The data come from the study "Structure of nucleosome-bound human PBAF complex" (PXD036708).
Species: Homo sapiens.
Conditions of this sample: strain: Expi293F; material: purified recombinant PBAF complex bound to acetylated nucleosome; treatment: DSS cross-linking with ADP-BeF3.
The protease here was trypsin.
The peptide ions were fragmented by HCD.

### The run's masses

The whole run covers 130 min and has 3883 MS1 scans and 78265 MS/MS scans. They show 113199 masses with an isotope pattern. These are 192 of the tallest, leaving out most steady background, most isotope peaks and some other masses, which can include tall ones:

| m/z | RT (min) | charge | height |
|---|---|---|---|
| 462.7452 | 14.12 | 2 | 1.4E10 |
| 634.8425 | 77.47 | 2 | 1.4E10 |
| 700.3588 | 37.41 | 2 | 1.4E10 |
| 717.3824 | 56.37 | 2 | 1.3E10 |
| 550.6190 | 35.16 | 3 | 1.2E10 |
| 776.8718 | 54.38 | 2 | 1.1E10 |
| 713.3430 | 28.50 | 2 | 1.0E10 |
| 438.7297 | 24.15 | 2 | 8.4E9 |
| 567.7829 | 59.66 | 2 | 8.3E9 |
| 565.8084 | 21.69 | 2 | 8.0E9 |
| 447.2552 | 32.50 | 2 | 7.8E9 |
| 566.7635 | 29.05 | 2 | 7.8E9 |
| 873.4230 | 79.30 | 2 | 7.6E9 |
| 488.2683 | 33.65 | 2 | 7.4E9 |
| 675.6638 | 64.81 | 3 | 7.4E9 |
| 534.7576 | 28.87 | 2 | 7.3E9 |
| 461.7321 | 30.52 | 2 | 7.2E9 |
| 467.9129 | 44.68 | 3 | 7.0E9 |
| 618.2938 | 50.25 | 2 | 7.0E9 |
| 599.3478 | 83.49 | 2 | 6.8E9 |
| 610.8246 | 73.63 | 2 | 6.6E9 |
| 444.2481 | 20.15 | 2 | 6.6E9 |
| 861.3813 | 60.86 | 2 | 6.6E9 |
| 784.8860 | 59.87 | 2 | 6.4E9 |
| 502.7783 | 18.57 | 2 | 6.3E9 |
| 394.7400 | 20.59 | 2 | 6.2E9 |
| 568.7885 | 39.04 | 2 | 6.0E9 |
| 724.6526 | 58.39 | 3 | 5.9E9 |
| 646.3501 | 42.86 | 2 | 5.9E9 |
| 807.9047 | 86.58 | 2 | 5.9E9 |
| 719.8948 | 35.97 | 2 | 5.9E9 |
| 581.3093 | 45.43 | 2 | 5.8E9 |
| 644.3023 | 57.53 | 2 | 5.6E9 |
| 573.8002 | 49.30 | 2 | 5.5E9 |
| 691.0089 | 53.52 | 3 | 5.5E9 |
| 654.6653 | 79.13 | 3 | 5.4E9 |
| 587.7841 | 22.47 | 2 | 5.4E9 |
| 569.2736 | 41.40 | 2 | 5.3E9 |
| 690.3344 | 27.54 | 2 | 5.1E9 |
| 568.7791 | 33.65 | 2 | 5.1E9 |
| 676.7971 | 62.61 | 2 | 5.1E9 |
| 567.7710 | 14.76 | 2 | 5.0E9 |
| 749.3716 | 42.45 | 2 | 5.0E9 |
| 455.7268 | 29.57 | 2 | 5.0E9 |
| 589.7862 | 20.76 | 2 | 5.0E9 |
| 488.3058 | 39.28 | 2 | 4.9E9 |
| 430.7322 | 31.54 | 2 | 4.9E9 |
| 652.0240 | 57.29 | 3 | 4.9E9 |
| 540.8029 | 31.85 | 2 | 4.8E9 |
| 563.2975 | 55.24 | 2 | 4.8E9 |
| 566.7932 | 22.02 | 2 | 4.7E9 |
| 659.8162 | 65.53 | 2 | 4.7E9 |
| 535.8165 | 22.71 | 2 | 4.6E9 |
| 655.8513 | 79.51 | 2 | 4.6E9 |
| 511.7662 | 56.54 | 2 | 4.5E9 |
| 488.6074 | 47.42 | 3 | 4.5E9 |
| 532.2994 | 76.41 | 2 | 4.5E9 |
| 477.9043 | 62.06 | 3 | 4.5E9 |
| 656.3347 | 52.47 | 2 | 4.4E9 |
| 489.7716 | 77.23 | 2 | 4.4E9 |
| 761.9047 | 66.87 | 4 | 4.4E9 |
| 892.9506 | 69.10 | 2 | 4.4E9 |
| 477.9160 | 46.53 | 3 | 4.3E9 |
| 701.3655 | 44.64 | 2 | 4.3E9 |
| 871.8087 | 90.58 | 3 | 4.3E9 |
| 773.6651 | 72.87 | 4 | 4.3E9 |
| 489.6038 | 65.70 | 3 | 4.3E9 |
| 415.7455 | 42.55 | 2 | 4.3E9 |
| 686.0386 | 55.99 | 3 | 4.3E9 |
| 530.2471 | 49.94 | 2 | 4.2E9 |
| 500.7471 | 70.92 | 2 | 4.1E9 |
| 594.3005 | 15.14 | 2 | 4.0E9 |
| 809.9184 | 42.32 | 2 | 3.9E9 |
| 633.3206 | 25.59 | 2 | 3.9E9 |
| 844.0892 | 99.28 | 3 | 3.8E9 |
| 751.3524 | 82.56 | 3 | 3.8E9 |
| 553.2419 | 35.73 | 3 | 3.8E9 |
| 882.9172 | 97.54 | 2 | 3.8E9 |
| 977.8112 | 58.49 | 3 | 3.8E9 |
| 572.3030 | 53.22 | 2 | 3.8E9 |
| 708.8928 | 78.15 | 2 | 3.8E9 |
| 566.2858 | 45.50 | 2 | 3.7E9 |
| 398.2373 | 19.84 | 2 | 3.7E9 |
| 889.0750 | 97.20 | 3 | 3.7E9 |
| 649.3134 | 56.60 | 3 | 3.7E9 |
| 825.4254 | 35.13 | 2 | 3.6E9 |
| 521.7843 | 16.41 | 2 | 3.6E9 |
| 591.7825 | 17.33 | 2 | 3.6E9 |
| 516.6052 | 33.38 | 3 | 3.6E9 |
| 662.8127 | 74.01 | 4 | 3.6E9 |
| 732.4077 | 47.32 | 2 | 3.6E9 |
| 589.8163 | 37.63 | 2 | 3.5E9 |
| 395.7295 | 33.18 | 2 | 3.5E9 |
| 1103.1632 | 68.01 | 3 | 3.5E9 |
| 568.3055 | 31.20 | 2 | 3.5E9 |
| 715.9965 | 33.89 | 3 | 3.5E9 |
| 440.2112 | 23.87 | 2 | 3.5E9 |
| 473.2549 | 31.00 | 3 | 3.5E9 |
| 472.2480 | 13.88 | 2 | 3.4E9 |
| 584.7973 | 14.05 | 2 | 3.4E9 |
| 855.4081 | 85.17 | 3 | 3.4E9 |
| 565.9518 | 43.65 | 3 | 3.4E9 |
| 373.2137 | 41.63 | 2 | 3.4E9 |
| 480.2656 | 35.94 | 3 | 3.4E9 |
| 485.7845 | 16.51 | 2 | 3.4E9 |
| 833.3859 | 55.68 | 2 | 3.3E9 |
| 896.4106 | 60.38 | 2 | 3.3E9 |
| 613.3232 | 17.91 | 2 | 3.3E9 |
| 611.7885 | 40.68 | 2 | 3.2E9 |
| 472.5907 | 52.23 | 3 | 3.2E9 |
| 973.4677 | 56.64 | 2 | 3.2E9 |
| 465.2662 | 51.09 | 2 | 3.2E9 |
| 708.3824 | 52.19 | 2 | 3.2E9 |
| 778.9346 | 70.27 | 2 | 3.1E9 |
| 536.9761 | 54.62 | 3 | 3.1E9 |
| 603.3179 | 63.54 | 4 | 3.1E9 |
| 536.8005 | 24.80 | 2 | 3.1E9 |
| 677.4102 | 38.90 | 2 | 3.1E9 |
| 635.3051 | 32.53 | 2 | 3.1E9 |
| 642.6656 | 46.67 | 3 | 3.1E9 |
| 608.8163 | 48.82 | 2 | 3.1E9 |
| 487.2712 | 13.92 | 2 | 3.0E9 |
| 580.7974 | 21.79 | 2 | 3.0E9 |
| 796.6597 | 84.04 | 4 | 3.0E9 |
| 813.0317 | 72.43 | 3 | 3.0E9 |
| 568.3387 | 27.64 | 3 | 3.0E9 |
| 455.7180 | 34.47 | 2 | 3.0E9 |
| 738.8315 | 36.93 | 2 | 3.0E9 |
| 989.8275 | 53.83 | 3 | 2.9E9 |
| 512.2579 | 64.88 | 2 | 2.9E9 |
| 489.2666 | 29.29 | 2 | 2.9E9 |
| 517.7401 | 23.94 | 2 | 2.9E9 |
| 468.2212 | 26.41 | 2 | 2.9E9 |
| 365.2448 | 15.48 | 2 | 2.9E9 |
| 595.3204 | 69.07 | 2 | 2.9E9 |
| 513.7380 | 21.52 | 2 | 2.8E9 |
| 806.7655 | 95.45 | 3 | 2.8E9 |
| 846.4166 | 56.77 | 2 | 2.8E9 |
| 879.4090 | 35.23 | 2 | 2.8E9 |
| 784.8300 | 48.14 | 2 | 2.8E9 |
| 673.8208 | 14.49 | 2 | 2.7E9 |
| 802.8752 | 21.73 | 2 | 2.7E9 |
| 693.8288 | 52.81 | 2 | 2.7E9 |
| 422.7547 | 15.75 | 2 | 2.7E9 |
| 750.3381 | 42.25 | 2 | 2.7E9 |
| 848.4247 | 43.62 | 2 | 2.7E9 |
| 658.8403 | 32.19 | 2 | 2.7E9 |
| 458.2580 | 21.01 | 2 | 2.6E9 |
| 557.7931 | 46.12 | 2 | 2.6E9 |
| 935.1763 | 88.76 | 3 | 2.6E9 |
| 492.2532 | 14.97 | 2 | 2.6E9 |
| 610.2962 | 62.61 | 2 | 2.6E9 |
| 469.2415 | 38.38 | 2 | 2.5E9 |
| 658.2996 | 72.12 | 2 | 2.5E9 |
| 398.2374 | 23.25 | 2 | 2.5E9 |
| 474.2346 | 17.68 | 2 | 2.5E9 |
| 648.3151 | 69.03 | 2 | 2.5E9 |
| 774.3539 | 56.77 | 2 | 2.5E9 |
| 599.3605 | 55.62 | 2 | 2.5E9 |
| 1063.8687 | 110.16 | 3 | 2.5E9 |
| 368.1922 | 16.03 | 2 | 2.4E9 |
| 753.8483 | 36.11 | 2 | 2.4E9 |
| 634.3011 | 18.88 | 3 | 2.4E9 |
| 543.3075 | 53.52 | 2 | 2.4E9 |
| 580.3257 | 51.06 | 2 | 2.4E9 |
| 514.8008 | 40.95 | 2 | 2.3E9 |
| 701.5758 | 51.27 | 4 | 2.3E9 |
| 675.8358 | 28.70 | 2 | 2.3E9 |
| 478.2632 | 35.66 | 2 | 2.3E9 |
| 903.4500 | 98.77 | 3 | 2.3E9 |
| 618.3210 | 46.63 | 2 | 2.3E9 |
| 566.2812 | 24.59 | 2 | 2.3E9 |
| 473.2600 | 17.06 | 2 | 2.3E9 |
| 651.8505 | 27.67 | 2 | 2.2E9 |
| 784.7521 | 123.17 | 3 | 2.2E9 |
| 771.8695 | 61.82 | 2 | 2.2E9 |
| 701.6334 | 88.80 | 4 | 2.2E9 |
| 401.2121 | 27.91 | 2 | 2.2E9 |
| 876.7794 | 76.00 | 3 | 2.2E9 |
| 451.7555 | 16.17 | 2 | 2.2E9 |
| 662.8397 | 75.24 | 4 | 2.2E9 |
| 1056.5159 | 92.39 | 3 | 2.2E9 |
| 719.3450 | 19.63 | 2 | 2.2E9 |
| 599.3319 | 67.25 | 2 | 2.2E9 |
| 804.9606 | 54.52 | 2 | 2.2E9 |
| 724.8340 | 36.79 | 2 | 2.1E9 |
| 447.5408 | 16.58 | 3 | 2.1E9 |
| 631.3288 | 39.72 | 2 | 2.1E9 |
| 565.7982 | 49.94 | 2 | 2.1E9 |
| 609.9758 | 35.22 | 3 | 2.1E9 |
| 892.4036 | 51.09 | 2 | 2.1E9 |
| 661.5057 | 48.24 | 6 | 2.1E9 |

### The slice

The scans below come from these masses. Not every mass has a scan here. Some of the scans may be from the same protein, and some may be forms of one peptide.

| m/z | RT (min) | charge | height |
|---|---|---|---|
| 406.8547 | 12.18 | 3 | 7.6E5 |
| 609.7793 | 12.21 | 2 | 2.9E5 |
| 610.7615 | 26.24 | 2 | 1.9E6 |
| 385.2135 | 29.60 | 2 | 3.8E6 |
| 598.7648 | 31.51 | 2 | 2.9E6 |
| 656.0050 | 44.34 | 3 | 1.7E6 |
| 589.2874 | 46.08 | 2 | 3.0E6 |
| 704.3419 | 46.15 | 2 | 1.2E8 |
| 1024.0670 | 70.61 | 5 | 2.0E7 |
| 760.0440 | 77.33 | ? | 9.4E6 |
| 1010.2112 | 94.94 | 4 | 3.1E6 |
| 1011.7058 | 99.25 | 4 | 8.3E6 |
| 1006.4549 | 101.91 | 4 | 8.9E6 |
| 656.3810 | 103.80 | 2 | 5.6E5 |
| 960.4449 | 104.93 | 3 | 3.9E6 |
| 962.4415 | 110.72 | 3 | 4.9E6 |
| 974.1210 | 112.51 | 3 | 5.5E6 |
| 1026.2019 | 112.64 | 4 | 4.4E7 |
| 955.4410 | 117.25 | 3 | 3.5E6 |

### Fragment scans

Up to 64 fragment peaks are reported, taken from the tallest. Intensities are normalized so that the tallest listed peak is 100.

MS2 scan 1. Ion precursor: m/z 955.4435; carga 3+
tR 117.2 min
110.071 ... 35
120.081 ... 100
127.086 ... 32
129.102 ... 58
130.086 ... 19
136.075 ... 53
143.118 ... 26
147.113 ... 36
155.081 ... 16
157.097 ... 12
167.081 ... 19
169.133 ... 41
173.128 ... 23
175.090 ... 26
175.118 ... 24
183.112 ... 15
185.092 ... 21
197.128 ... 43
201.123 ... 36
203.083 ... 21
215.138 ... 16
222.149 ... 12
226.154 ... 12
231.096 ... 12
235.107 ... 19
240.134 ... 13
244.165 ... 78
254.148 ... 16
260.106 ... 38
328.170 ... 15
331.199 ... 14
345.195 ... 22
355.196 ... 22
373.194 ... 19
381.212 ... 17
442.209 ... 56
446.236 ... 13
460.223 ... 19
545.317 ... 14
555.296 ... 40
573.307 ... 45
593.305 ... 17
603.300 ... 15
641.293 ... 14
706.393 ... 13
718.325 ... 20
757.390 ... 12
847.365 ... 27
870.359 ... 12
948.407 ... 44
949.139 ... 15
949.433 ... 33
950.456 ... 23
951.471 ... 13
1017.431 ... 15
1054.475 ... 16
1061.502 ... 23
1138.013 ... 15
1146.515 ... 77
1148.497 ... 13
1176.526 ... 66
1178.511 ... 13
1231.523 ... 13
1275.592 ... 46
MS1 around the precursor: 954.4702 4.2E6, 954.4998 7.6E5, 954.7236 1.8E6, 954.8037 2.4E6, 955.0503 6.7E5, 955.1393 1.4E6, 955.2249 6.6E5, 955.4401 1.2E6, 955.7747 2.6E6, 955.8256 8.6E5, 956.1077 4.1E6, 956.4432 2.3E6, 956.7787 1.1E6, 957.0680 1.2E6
Putative peptide: AMGISIPSPVMEN(deam)NFVDLTEDTEEPK
Confidence in the match: 50%
Not ruled out: AMGISIPSPVMENN(deam)FVDLTEDTEEPK [40%]
The peaks do not settle the modification site.
From: Bromodomain-containing protein 7 (BRD7, Q9NPI1)
Fragment matches (top candidate):
ion	m/z
y1 +K	147.113
y2 +P	244.165
y5 +TEE	603.300
y6 +D	718.325
y7 +E	847.365
y8 +T	948.407
y9 +L	1061.502
y10 +D	1176.526
y11 +V	1275.592
y18^2+	1054.475
y20^2+ +PS	1146.515
b2 +AM	203.083
b3 +G	260.106
b4 +I	373.194
b5 +S	460.223
b6 +I	573.307
b8 +PS	757.390
y1-H2O	129.102
y1-NH3	130.086
y2-H2O	226.154
y3-H2O	355.196
y20-NH3^2+	1138.013
b5-H2O	442.209
b6-H2O	555.296
a2	175.090
a4	345.195
parent-H2O^3+	949.433
int(PS-CO)	157.097
int(PS-H2O)	167.081
int(PV-CO)	169.133
int(IS-CO)	173.128
int(IS-H2O)	183.112
int(PS)	185.092
int(PV)	197.128
int(IS)	201.123
int(LT)	215.138
int(TE)	231.096
int(PVM)	328.170
int(PSPV)	381.212
int(PSPVME)	641.293
imm F	120.081

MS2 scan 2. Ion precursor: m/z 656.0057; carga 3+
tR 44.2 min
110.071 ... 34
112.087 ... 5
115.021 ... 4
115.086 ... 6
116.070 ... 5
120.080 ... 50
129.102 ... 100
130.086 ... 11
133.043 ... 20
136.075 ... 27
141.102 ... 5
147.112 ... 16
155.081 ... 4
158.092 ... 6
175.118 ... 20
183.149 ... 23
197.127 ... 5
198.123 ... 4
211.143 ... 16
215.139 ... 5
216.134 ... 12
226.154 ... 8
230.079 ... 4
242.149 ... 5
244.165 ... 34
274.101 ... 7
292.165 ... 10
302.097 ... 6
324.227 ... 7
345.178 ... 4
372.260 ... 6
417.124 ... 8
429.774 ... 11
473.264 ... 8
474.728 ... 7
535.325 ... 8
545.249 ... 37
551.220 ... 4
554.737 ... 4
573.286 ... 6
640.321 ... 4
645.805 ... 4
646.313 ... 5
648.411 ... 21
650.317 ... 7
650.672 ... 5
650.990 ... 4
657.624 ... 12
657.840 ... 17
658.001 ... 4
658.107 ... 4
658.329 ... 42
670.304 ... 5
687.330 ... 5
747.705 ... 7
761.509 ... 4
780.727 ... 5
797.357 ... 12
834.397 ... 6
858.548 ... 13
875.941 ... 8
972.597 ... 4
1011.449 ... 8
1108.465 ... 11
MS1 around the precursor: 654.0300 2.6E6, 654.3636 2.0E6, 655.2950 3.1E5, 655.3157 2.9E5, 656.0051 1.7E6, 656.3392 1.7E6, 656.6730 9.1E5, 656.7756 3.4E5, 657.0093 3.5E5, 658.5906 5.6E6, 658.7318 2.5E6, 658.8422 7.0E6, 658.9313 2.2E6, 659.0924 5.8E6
Putative peptide: SKELDNFC(cam)NPIIYKPK
Confidence in the match: 99%
From: Heat shock 70 kDa protein 4L (HSPA4L, O95757)
Fragment matches:
ion	m/z
y1 +K	147.112
y2 +P	244.165
y3 +K	372.260
y4 +Y	535.325
y5 +I	648.411
y7 +PI	858.548
y7^2+	429.774
y8 +N	972.597
y14^2+	875.941
b2 +SK	216.134
b3 +E	345.178
b5 +LD	573.286
b6 +N	687.330
b7 +F	834.397
b9 +C(cam)N	1108.465
b9^2+	554.737
y1-H2O	129.102
y1-NH3	130.086
y2-H2O	226.154
b2-H2O	198.123
b6-NH3	670.304
int(PII)	324.227
imm F	120.080
imm C(cam)	133.043
imm Y	136.075

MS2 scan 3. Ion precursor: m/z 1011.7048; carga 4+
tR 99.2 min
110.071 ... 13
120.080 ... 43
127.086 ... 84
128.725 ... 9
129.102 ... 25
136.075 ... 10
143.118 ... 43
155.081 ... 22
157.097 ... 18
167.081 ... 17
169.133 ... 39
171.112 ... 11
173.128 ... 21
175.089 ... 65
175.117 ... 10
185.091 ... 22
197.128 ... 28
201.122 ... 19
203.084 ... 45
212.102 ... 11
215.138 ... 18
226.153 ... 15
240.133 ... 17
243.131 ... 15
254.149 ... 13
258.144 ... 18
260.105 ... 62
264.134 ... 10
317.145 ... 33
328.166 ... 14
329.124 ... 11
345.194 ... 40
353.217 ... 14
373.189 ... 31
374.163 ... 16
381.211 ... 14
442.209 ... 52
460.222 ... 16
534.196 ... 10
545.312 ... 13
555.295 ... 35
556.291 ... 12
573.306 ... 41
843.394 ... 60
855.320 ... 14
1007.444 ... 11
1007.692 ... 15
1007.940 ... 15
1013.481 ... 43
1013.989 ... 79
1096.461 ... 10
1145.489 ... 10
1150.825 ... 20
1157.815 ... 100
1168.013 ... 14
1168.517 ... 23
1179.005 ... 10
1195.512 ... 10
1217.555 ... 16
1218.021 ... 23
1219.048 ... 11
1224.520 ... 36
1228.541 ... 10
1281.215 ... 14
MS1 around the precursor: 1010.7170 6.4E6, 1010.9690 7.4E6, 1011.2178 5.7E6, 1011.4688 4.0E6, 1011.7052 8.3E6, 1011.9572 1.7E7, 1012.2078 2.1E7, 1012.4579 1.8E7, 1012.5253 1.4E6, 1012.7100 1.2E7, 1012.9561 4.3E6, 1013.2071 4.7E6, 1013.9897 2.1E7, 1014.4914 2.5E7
Putative peptide: AMGISIPSPVMENNFVDLTEDTEEPKKTDVAEC(cam)GPGGS with a sodium ion in place of a proton (+21.982 Da); the site is not settled
Confidence in the match: 40%
From: Bromodomain-containing protein 7 (BRD7, Q9NPI1), if the peptide is right
Fragment matches:
ion	m/z
y4	317.145
y5 +G	374.163
y6 +C(cam)	534.196
y9 +VAE(na)	855.320
y22^2+	1179.005
y23^2+ +V	1228.541
b2 +AM	203.084
b3 +G	260.105
b4 +I	373.189
b5 +S	460.222
b6 +I	573.306
b5-H2O	442.209
b6-H2O	555.295
a2	175.089
a4	345.194
a6	545.312
parent-NH3^4+	1007.444
int(GPG)	212.102
int(GIS-H2O)	240.133
int(GIS)	258.144
int(PVM)	328.166
int(PSPV)	381.211
imm F	120.080
parent-NH3^4+ iso1	1007.692
parent-NH3^4+ iso2	1007.940

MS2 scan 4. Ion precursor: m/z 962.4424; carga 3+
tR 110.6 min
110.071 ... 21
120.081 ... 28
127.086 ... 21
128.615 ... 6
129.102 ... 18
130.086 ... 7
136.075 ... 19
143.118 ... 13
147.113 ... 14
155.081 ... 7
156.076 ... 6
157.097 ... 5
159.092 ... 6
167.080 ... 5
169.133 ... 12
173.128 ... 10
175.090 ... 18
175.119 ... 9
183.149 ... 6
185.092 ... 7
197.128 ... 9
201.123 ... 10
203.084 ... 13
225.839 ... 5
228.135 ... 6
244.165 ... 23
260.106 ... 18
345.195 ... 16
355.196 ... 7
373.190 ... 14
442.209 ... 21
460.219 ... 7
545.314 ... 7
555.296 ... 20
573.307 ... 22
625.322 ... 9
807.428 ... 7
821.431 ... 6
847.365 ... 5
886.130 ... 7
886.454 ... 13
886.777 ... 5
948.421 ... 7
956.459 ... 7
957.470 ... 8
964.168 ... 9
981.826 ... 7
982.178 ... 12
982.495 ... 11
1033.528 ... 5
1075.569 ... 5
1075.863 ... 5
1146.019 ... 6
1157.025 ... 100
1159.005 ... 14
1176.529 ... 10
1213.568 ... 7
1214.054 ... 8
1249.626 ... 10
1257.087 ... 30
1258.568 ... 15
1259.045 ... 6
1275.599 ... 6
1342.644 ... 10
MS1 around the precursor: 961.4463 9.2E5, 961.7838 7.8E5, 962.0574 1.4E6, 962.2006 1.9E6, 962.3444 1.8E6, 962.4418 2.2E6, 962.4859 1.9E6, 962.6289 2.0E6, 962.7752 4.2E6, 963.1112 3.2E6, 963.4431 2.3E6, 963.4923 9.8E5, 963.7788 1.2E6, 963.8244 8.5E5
Putative peptide: AMGISIPSPVMENNFVDLTEDTEEPK plus a sodium ion in place of a proton (+21.982 Da), site not determined
Confidence in the match: 40%
From: Bromodomain-containing protein 7 (BRD7, Q9NPI1), if the peptide is right
Fragment matches:
ion	m/z
y1 +K	147.113
y2 +P	244.165
y7	847.365
y8 +T	948.421
y10 +DL	1176.529
y11 +V	1275.599
y20^2+	1157.025
y21^2+ +I	1213.568
y22^2+ +S	1257.087
b2 +AM	203.084
b3 +G	260.106
b4 +I	373.190
b5 +S	460.219
b6 +I	573.307
y1-H2O	129.102
y1-NH3	130.086
y3-H2O	355.196
y11-NH3	1258.568
b5-H2O	442.209
b6-H2O	555.296
a2	175.090
a4	345.195
a6	545.314
parent-H2O^3+	956.459
int(PS-CO)	157.097
int(PS-H2O)	167.080
int(PV-CO)	169.133
int(IS-CO)	173.128
int(PS)	185.092
int(PV)	197.128
int(IS)	201.123
imm F	120.081

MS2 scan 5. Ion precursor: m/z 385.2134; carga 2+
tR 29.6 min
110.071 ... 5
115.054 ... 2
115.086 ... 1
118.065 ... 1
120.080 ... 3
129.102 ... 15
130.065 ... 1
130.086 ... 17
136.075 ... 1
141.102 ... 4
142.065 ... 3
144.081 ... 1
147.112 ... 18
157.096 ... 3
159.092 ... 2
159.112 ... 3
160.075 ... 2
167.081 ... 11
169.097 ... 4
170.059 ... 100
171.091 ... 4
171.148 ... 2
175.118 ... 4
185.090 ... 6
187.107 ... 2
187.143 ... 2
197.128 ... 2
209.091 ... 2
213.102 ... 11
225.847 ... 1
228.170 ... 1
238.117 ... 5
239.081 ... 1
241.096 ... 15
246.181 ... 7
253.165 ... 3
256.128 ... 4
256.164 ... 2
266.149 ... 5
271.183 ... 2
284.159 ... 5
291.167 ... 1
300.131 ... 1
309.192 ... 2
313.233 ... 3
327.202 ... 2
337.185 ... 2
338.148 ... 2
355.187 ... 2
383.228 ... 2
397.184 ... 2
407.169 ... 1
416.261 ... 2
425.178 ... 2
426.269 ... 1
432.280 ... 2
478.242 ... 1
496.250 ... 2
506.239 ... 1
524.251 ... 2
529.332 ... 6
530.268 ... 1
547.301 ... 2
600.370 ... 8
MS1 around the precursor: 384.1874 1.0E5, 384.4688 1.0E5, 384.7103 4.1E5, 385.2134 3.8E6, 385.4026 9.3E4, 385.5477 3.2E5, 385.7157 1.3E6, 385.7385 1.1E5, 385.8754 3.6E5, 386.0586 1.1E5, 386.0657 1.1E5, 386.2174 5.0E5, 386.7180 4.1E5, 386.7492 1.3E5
Putative peptide: AHESVVK
Confidence in the match: 55%
From: Cytochrome c oxidase subunit 4 isoform 1, mitochondrial (COX4I1, P13073), if the peptide is right
Fragment matches:
ion	m/z
y1 +K	147.112
y2 +V	246.181
y4 +SV	432.280
b3 +AHE	338.148
b4 +S	425.178
b5 +V	524.251
y1-H2O	129.102
y1-NH3	130.086
y2-H2O	228.170
b4-H2O	407.169
b5-H2O	506.239
a4	397.184
a5	496.250
imm H	110.071

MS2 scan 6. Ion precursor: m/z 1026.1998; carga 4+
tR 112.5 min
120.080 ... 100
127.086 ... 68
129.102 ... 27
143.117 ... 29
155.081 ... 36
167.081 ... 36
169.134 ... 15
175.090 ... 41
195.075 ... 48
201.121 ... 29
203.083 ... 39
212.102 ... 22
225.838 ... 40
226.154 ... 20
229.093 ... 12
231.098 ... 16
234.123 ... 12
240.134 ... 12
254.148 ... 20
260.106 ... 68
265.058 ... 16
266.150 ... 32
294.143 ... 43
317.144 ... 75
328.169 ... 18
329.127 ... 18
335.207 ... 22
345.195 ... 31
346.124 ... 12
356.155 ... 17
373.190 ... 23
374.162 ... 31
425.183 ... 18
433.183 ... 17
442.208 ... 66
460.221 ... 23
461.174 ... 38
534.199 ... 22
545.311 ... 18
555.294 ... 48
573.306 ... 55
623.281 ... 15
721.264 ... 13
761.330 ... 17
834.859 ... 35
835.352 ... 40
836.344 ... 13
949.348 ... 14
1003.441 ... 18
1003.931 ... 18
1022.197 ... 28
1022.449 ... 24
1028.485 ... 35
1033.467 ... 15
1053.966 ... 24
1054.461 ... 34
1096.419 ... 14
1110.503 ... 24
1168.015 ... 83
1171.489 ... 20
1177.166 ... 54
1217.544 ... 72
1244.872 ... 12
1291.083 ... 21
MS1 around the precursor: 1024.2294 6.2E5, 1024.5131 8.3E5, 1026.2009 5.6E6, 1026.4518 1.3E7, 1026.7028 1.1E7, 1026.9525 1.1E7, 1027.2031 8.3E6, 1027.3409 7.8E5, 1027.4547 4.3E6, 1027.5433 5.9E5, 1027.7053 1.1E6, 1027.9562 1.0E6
Putative peptide: AMGISIPS(ph)PVMENNFVDLTEDTEEPKKTDVAEC(cam)GPGGS
Confidence in the match: 80%
From: Bromodomain-containing protein 7 (BRD7, Q9NPI1), if the peptide is right
Fragment matches:
ion	m/z
y4	317.144
y5 +G	374.162
y6 +C(cam)	534.199
y19^2+	1003.441
y20^2+ +T	1053.966
y21^2+ +L	1110.503
y22^2+ +D	1168.015
y23^2+ +V	1217.544
y24^2+ +F	1291.083
y32^3+	1177.166
b2 +AM	203.083
b3 +G	260.106
b4 +I	373.190
b5 +S	460.221
b6 +I	573.306
b10	1033.467
y5-H2O	356.155
b5-H2O	442.208
b6-H2O	555.294
a2	175.090
a4	345.195
a6	545.311
int(GP-CO)	127.086
int(GP)	155.081
int(IS)	201.121
int(GPG)	212.102
int(PK)	226.154
int(NN)	229.093
int(TE)	231.098
int(PS(ph))	265.058
int(PVM)	328.169
int(TED)	346.124
int(PS(ph)PVME)	721.264
imm F	120.080
y20^2+ iso1	1054.461

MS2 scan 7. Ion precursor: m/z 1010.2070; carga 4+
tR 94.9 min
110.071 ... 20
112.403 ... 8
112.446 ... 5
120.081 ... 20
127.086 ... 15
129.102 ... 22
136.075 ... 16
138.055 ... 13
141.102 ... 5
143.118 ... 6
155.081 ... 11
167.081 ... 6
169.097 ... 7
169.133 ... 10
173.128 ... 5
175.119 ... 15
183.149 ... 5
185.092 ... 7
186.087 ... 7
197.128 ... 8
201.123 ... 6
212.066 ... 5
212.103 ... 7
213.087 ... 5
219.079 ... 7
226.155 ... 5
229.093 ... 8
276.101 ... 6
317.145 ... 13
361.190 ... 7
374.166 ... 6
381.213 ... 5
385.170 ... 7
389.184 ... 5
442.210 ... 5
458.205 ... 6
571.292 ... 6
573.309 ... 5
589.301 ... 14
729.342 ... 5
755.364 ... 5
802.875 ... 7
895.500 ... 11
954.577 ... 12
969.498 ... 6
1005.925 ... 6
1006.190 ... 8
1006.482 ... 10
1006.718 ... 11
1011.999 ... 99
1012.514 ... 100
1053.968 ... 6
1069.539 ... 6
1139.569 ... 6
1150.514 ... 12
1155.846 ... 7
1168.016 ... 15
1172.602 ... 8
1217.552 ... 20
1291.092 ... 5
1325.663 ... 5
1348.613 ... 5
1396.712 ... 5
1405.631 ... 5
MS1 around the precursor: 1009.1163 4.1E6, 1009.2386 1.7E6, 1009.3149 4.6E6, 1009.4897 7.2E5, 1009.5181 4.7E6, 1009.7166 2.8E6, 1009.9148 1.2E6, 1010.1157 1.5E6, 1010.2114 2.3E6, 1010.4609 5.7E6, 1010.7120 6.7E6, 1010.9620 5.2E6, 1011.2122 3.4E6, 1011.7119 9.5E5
Putative peptide: AM(ox)GISIPSPVMENNFVDLTEDTEEPKKTDVAEC(cam)GPGGS
Confidence in the match: 90%
From: Bromodomain-containing protein 7 (BRD7, Q9NPI1)
Fragment matches:
ion	m/z
y4	317.145
y5 +G	374.166
y20^2+	1053.968
y22^2+ +DL	1168.016
y23^2+ +V	1217.552
y24^2+ +F	1291.092
y32^3+	1150.514
b2 +AM(ox)	219.079
b3 +G	276.101
b4 +I	389.184
b6 +SI	589.301
b10	969.498
b2-CH4SO	155.081
b3-CH4SO	212.103
b5-H2O	458.205
b6-H2O	571.292
a4	361.190
int(PSPV)	381.213
imm F	120.081

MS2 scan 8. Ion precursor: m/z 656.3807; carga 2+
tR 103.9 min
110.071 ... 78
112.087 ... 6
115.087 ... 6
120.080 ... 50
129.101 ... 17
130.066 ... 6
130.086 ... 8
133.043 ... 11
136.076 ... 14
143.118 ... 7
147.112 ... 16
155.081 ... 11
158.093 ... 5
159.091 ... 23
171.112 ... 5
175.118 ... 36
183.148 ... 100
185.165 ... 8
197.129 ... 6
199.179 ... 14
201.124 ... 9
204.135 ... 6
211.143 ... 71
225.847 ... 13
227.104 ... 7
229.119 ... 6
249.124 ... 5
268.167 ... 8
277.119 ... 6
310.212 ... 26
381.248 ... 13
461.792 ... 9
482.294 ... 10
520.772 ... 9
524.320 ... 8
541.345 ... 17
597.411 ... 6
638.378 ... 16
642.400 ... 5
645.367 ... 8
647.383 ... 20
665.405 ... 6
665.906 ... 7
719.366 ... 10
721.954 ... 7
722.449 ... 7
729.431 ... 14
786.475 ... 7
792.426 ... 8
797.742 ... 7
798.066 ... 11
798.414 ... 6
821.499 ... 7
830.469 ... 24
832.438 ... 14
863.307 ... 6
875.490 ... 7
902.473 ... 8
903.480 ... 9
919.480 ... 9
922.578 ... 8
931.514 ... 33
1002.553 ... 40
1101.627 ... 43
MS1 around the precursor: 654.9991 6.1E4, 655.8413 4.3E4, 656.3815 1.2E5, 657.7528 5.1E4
Putative peptide: PIVATTSTPGIVR
Confidence in the match: 99%
From: INO80 complex subunit C (INO80C, Q6PI98)
Fragment matches:
ion	m/z
y1 +R	175.118
y5	541.345
y6 +T	642.400
y7 +S	729.431
y8 +T	830.469
y9 +T	931.514
y10 +A	1002.553
y11 +V	1101.627
b2 +PI	211.143
b3 +V	310.212
b4 +A	381.248
b5 +T	482.294
y1-NH3	158.093
y5-NH3	524.320
a2	183.148
parent-H2O^2+	647.383
int(VA-CO)	143.118
int(PG)	155.081
int(VA)	171.112
int(PGI)	268.167
imm R-NH3	112.087

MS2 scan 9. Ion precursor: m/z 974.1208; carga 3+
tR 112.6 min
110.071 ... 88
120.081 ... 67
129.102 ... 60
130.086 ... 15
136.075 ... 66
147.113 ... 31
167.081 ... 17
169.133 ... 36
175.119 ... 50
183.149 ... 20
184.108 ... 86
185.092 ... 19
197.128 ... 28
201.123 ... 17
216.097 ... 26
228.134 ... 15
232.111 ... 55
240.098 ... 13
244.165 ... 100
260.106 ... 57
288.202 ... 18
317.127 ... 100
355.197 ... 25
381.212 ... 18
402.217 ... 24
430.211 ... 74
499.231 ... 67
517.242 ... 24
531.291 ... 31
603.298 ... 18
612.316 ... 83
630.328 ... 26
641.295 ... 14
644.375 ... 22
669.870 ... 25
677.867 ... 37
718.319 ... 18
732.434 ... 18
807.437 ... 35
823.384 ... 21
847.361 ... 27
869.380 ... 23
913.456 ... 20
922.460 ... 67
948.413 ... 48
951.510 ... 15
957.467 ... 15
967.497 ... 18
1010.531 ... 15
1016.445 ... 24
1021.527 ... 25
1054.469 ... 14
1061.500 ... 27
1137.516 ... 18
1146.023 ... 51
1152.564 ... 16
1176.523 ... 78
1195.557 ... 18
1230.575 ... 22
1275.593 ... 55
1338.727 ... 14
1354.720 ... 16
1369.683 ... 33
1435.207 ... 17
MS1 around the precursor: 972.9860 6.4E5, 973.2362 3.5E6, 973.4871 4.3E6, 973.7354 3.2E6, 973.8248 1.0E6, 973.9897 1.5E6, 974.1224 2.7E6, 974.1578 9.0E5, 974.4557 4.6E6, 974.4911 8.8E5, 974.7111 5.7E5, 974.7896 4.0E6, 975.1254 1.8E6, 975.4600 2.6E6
Putative peptide: (cam)-AMGISIPSPVMENNFVDLTEDTEEPK
Confidence in the match: 70%
From: Bromodomain-containing protein 7 (BRD7, Q9NPI1), if the peptide is right
Fragment matches:
ion	m/z
y1 +K	147.113
y2 +P	244.165
y5 +TEE	603.298
y6 +D	718.319
y7 +E	847.361
y8 +T	948.413
y9 +L	1061.500
y10 +D	1176.523
y11 +V	1275.593
y20^2+	1146.023
b2 +(cam)-AM	260.106
b3 +G	317.127
b4 +I	430.211
b5 +S	517.242
b6 +I	630.328
b10	1010.531
y1-H2O	129.102
y1-NH3	130.086
y3-H2O	355.197
y20-NH3^2+	1137.516
b5-H2O	499.231
b6-H2O	612.316
a2	232.111
a4	402.217
int(PS-H2O)	167.081
int(PV-CO)	169.133
int(PS)	185.092
int(PV)	197.128
int(IS)	201.123
int(PSPV)	381.212
int(PSPVME)	641.295
imm F	120.081

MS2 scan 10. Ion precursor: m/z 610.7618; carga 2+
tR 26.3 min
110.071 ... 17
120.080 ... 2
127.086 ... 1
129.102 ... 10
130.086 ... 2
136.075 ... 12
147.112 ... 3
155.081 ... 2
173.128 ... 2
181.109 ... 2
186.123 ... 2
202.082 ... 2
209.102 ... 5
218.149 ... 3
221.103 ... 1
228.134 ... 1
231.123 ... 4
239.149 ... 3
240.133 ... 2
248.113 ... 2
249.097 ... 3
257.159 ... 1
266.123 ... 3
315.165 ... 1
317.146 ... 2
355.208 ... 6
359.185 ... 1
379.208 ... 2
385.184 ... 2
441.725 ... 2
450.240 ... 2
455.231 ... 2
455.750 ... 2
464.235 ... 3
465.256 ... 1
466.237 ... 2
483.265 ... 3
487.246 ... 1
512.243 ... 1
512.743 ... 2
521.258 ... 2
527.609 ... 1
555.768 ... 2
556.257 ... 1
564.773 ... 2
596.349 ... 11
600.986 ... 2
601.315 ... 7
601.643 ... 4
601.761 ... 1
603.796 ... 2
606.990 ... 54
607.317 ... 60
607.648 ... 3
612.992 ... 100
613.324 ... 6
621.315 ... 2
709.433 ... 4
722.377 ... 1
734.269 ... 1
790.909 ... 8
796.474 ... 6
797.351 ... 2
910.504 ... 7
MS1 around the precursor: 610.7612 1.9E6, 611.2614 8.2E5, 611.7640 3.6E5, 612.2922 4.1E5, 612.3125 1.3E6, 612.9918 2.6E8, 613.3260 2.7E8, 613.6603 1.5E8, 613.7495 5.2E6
Putative peptide: unassigned

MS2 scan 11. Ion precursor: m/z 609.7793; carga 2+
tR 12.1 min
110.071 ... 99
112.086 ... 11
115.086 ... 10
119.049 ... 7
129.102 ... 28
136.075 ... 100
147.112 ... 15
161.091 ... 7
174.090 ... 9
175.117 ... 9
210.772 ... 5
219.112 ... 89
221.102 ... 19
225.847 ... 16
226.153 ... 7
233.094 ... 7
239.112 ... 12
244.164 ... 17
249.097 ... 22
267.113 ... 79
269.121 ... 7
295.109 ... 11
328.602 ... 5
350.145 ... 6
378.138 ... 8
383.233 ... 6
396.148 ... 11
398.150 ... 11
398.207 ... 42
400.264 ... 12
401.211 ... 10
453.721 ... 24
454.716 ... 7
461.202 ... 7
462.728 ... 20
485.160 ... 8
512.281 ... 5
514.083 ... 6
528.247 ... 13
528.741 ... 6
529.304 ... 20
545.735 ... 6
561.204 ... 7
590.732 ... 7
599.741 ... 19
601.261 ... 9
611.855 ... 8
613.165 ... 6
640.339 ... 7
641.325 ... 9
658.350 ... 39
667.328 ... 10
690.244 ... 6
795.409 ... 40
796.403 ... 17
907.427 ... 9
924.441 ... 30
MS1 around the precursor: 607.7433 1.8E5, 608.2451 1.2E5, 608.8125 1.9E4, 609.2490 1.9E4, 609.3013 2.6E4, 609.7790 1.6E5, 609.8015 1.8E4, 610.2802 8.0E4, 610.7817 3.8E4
Putative peptide: YMEHEERPK
Confidence in the match: 99%
From: Heat shock 70 kDa protein 4L (HSPA4L, O95757)
Fragment matches:
ion	m/z
y1 +K	147.112
y2 +P	244.164
y3 +R	400.264
y4 +E	529.304
y5 +E	658.350
y6 +H	795.409
y6^2+	398.207
y7 +E	924.441
y7^2+	462.728
y8^2+ +M	528.247
b2 +YM	295.109
b4 +EH	561.204
b5 +E	690.244
y1-H2O	129.102
y2-H2O	226.153
y3-NH3	383.233
y4-NH3	512.281
y5-H2O	640.339
y5-NH3	641.325
y7-NH3	907.427
y7-H2O^2+	453.721
a2	267.113
parent-NH3^2+	601.261
int(EHE-H2O)	378.138
int(EHE)	396.148
int(MEH)	398.150
imm H	110.071
imm R-NH3	112.086
imm Y	136.075

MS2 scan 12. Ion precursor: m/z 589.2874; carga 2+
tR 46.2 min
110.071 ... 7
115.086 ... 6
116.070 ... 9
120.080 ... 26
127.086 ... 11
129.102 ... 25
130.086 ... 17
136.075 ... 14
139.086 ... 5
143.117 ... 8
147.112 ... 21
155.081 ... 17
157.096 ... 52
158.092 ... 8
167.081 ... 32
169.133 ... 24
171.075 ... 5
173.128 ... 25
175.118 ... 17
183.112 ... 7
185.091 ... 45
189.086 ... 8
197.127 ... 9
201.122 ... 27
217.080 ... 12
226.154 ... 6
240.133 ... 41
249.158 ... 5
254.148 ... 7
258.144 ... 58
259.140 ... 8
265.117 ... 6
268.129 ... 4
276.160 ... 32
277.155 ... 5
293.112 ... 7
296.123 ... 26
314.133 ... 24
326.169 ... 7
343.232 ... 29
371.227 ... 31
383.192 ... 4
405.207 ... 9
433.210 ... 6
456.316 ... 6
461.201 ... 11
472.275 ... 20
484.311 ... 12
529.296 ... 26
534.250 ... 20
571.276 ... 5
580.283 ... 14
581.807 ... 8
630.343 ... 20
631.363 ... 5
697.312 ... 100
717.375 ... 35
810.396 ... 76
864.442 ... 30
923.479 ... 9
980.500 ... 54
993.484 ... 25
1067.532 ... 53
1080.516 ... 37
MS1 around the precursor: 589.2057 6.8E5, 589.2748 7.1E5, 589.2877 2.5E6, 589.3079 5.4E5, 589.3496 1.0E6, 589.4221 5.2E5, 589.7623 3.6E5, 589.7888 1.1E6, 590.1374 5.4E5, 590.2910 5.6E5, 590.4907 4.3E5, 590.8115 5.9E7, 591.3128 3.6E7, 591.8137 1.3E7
Putative peptide: PSEFSTGPVEK
Confidence in the match: 99%
From: INO80 complex subunit C (INO80C, Q6PI98)
Fragment matches:
ion	m/z
y1 +K	147.112
y4 +PVE	472.275
y5 +G	529.296
y6 +T	630.343
y7 +S	717.375
y8 +F	864.442
y9 +E	993.484
y10 +S	1080.516
b2 +PS	185.091
b3 +E	314.133
b4 +F	461.201
y1-H2O	129.102
y1-NH3	130.086
y2-H2O	258.144
b2-H2O	167.081
b3-H2O	296.123
a2	157.096
parent-H2O^2+	580.283
int(GP-CO)	127.086
int(GP)	155.081
int(PV-CO)	169.133
int(ST-H2O)	171.075
int(ST)	189.086
int(PV)	197.127
int(SE)	217.080
int(GPV)	254.148
int(PVE)	326.169
int(GPVE)	383.192
imm F	120.080

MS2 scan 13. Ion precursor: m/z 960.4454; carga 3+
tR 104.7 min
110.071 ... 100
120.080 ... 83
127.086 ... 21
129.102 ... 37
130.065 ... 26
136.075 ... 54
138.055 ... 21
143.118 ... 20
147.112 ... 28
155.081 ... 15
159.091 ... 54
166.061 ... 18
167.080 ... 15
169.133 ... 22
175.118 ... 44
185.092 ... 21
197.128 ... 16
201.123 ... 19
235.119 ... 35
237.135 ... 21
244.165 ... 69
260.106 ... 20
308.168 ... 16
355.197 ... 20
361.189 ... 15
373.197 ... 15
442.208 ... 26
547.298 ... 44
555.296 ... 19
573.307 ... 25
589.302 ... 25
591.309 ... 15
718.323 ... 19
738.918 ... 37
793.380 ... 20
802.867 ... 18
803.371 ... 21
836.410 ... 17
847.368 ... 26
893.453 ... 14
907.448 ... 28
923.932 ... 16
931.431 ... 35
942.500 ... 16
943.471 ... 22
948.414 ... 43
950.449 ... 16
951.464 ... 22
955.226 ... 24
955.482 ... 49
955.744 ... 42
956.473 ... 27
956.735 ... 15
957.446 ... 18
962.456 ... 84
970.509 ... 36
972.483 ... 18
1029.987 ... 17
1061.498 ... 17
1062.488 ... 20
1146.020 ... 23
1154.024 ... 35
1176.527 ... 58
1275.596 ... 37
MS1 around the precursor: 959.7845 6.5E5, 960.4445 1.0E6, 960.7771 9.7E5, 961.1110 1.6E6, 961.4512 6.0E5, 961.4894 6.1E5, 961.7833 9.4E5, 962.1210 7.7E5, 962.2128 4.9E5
Putative peptide: AMGISIPSPVM(ox)ENNFVDLTEDTEEPK
Confidence in the match: 90%
From: Bromodomain-containing protein 7 (BRD7, Q9NPI1)
Fragment matches:
ion	m/z
y1 +K	147.112
y2 +P	244.165
y6	718.323
y7 +E	847.368
y8 +T	948.414
y9 +L	1061.498
y10 +D	1176.527
y11 +V	1275.596
y20^2+	1154.024
b3 +AMG	260.106
b6 +ISI	573.307
y1-H2O	129.102
y3-H2O	355.197
b5-H2O	442.208
b6-H2O	555.296
int(NFV)	361.189
imm F	120.080

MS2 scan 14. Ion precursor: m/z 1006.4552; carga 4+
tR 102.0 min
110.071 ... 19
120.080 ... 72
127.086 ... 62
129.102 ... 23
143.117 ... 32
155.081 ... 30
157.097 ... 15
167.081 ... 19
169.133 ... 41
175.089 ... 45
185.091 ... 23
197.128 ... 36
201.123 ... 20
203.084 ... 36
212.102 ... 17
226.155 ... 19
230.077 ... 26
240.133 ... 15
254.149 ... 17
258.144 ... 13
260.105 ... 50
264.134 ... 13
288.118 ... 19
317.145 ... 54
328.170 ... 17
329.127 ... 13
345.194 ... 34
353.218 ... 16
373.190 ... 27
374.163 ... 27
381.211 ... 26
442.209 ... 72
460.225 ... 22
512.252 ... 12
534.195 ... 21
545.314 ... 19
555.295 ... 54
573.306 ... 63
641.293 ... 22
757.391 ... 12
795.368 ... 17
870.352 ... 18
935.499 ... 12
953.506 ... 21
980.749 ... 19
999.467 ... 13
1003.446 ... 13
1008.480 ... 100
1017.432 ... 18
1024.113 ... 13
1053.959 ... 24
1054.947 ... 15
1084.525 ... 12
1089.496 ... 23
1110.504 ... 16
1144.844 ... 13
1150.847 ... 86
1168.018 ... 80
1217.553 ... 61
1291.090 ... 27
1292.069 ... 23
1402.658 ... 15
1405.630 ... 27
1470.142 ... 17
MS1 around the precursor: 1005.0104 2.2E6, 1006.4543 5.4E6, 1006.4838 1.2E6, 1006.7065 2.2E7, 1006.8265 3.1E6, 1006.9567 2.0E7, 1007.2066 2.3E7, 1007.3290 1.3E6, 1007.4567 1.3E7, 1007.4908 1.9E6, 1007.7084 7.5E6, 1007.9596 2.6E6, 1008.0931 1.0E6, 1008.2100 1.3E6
Compared with scan 7, this peptide measures about 15.01 Da lighter. Shared peaks include that scan's y4, y5, y20^2+, y22^2+, y23^2+ and y24^2+.
Putative peptide: AMGISIPSPVMEN(deam)NFVDLTEDTEEPKKTDVAEC(cam)GPGGS
Confidence in the match: 65%
Not ruled out: AMGISIPSPVMENN(deam)FVDLTEDTEEPKKTDVAEC(cam)GPGGS [30%]
The peaks do not settle the modification site.
From: Bromodomain-containing protein 7 (BRD7, Q9NPI1)
Fragment matches (top candidate):
ion	m/z
y4	317.145
y5 +G	374.163
y6 +C(cam)	534.195
y14	1402.658
y19^2+	1003.446
y20^2+ +T	1053.959
y21^2+ +L	1110.504
y22^2+ +D	1168.018
y23^2+ +V	1217.553
y24^2+ +F	1291.090
y26^2+ +N(deam)N	1405.630
y27^2+ +E	1470.142
y28^3+ +M	1024.113
y30^3+ +PV	1089.496
y32^3+ +PS	1150.847
b2 +AM	203.084
b3 +G	260.105
b4 +I	373.190
b5 +S	460.225
b6 +I	573.306
b8 +PS	757.391
b10 +PV	953.506
b5-H2O	442.209
b6-H2O	555.295
b10-H2O	935.499
a2	175.089
a4	345.194
a6	545.314
int(GP-CO)	127.086
int(GP)	155.081
int(PS-CO)	157.097
int(PS-H2O)	167.081
int(PV-CO)	169.133
int(PS)	185.091
int(PV)	197.128
int(IS)	201.123
int(GPG)	212.102
int(PK)	226.155
int(N(deam)N)	230.077
int(GIS-H2O)	240.133
int(GIS)	258.144
int(PVM)	328.170
int(PSPV)	381.211
int(PSPVM)	512.252
int(PSPVME)	641.293
imm F	120.080

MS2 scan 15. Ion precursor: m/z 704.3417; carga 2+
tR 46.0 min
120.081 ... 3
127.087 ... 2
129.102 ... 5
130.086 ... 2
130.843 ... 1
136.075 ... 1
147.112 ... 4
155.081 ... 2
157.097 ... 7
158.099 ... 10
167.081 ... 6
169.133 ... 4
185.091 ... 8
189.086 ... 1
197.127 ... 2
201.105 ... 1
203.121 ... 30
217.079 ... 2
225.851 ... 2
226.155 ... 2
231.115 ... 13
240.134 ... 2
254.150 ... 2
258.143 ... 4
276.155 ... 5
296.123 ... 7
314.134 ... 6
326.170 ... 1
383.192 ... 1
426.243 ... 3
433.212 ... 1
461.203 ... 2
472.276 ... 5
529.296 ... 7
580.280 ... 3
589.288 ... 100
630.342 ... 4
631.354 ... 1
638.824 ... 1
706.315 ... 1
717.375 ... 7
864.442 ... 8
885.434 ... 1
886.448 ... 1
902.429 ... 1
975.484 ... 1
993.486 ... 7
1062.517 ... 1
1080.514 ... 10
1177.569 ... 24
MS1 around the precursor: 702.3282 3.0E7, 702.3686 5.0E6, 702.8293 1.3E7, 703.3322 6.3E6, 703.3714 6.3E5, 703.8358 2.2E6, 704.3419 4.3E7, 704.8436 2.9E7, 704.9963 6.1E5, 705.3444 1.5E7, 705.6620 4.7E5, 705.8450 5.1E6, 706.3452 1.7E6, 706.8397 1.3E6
Relative to scan 12, this peptide measures about 230.11 Da heavier. The peaks in common include that scan's y1, y4, y5, y6, y7, y8, y9 and y10.
Putative peptide: MVPSEFSTGPVEK
Confidence in the match: 99%
From: INO80 complex subunit C (INO80C, Q6PI98)
Fragment matches:
ion	m/z
y1 +K	147.112
y2 +E	276.155
y4 +PV	472.276
y5 +G	529.296
y6 +T	630.342
y7 +S	717.375
y8 +F	864.442
y9 +E	993.486
y10 +S	1080.514
y11 +P	1177.569
y11^2+	589.288
y12^2+ +V	638.824
b2 +MV	231.115
y1-H2O	129.102
y1-NH3	130.086
y2-H2O	258.143
y9-H2O	975.484
y11-H2O^2+	580.280
a2	203.121
int(GP-CO)	127.087
int(GP)	155.081
int(PS-CO)	157.097
int(PS-H2O)	167.081
int(VP-CO)	169.133
int(PS)	185.091
int(ST)	189.086
int(VP)	197.127
int(SE)	217.079
int(GPV)	254.150
int(PSE-H2O)	296.123
int(PSE)	314.134
int(PVE)	326.170
int(GPVE)	383.192
int(PSEF)	461.203
imm F	120.081

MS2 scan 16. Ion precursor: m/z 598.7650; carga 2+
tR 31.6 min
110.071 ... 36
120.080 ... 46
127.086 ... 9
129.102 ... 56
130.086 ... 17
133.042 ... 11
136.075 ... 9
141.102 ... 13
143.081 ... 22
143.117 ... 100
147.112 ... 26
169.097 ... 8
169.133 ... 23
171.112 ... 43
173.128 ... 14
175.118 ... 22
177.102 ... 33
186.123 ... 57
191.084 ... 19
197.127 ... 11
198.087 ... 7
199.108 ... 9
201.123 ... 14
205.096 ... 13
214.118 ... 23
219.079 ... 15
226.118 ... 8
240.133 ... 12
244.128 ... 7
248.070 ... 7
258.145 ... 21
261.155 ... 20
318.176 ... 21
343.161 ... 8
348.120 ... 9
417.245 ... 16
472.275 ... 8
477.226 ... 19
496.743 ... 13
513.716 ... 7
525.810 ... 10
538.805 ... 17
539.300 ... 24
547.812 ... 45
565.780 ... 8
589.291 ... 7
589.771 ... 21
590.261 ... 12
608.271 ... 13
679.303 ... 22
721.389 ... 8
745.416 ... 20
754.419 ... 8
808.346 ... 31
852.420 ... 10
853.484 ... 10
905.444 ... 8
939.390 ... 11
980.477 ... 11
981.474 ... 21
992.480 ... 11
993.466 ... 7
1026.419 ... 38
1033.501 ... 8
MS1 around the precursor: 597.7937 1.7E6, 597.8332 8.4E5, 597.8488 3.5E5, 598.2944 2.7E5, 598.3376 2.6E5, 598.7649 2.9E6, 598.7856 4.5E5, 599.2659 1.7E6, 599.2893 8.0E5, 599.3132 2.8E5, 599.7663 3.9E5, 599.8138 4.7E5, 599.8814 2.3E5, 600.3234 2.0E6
Putative peptide: GISMEAMSENK
Confidence in the match: 99%
From: INO80 complex subunit C (INO80C, Q6PI98)
Fragment matches:
ion	m/z
y1 +K	147.112
y2 +N	261.155
y4 +SE	477.226
y5 +M	608.271
y6 +A	679.303
y7 +E	808.346
y8 +M	939.390
y9 +S	1026.419
y9^2+	513.716
b2 +GI	171.112
b3 +S	258.145
y1-H2O	129.102
y1-NH3	130.086
y2-NH3	244.128
b3-H2O	240.133
a2	143.117
parent-NH3^2+	590.261
int(SME)	348.120

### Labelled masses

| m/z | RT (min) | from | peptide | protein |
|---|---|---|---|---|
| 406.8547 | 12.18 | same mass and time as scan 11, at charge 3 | YMEHEERPK | HSPA4L |
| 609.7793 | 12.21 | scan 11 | YMEHEERPK | HSPA4L |
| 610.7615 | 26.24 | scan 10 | not assigned | - |
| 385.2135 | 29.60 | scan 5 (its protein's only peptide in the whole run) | AHESVVK (uncertain) | COX4I1, if the peptide is right (rests on one peptide) |
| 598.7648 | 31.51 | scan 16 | GISMEAMSENK | INO80C |
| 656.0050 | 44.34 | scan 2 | SKELDNFC(cam)NPIIYKPK | HSPA4L |
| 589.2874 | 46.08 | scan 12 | PSEFSTGPVEK | INO80C |
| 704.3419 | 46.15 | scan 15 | MVPSEFSTGPVEK | INO80C |
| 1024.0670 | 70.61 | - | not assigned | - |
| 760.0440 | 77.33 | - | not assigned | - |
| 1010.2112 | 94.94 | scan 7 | AM(ox)GISIPSPVMENNFVDLTEDTEEPKKTDVAEC(cam)GPGGS | BRD7 |
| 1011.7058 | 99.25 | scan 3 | AMGISIPSPVMENNFVDLTEDTEEPKKTDVAEC(cam)GPGGS and a sodium ion in place of a proton (+21.982 Da), position not fixed by the fragments (only a guess) | BRD7, if the peptide is right |
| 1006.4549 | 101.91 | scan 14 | AMGISIPSPVMEN(deam)NFVDLTEDTEEPKKTDVAEC(cam)GPGGS (site uncertain) | BRD7 |
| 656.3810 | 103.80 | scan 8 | PIVATTSTPGIVR | INO80C |
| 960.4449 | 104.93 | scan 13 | AMGISIPSPVM(ox)ENNFVDLTEDTEEPK | BRD7 |
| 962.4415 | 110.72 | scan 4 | AMGISIPSPVMENNFVDLTEDTEEPK + a sodium ion in place of a proton (+21.982 Da) (site open) (only a guess) | BRD7, if the peptide is right |
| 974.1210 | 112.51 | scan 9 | (cam)-AMGISIPSPVMENNFVDLTEDTEEPK (uncertain) | BRD7, if the peptide is right |
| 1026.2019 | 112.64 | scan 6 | AMGISIPS(ph)PVMENNFVDLTEDTEEPKKTDVAEC(cam)GPGGS (uncertain) | BRD7, if the peptide is right |
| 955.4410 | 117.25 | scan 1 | AMGISIPSPVMEN(deam)NFVDLTEDTEEPK (site uncertain) | BRD7 |

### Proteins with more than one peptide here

- Scans 1, 7, 13 and 14: 2 peptides of Bromodomain-containing protein 7 (BRD7, Q9NPI1). These scans cover residues 614-651 of its 651 residues. Scans 3, 4, 6 and 9 may belong here too.
- Scans 2 and 11: 2 peptides of Heat shock 70 kDa protein 4L (HSPA4L, O95757). These scans cover residues 692-700 and 775-790 of its 839 residues.
- Scans 8, 12, 15 and 16: 4 peptides of INO80 complex subunit C (INO80C, Q6PI98). These scans cover residues 6-18 and 53-76 of its 192 residues.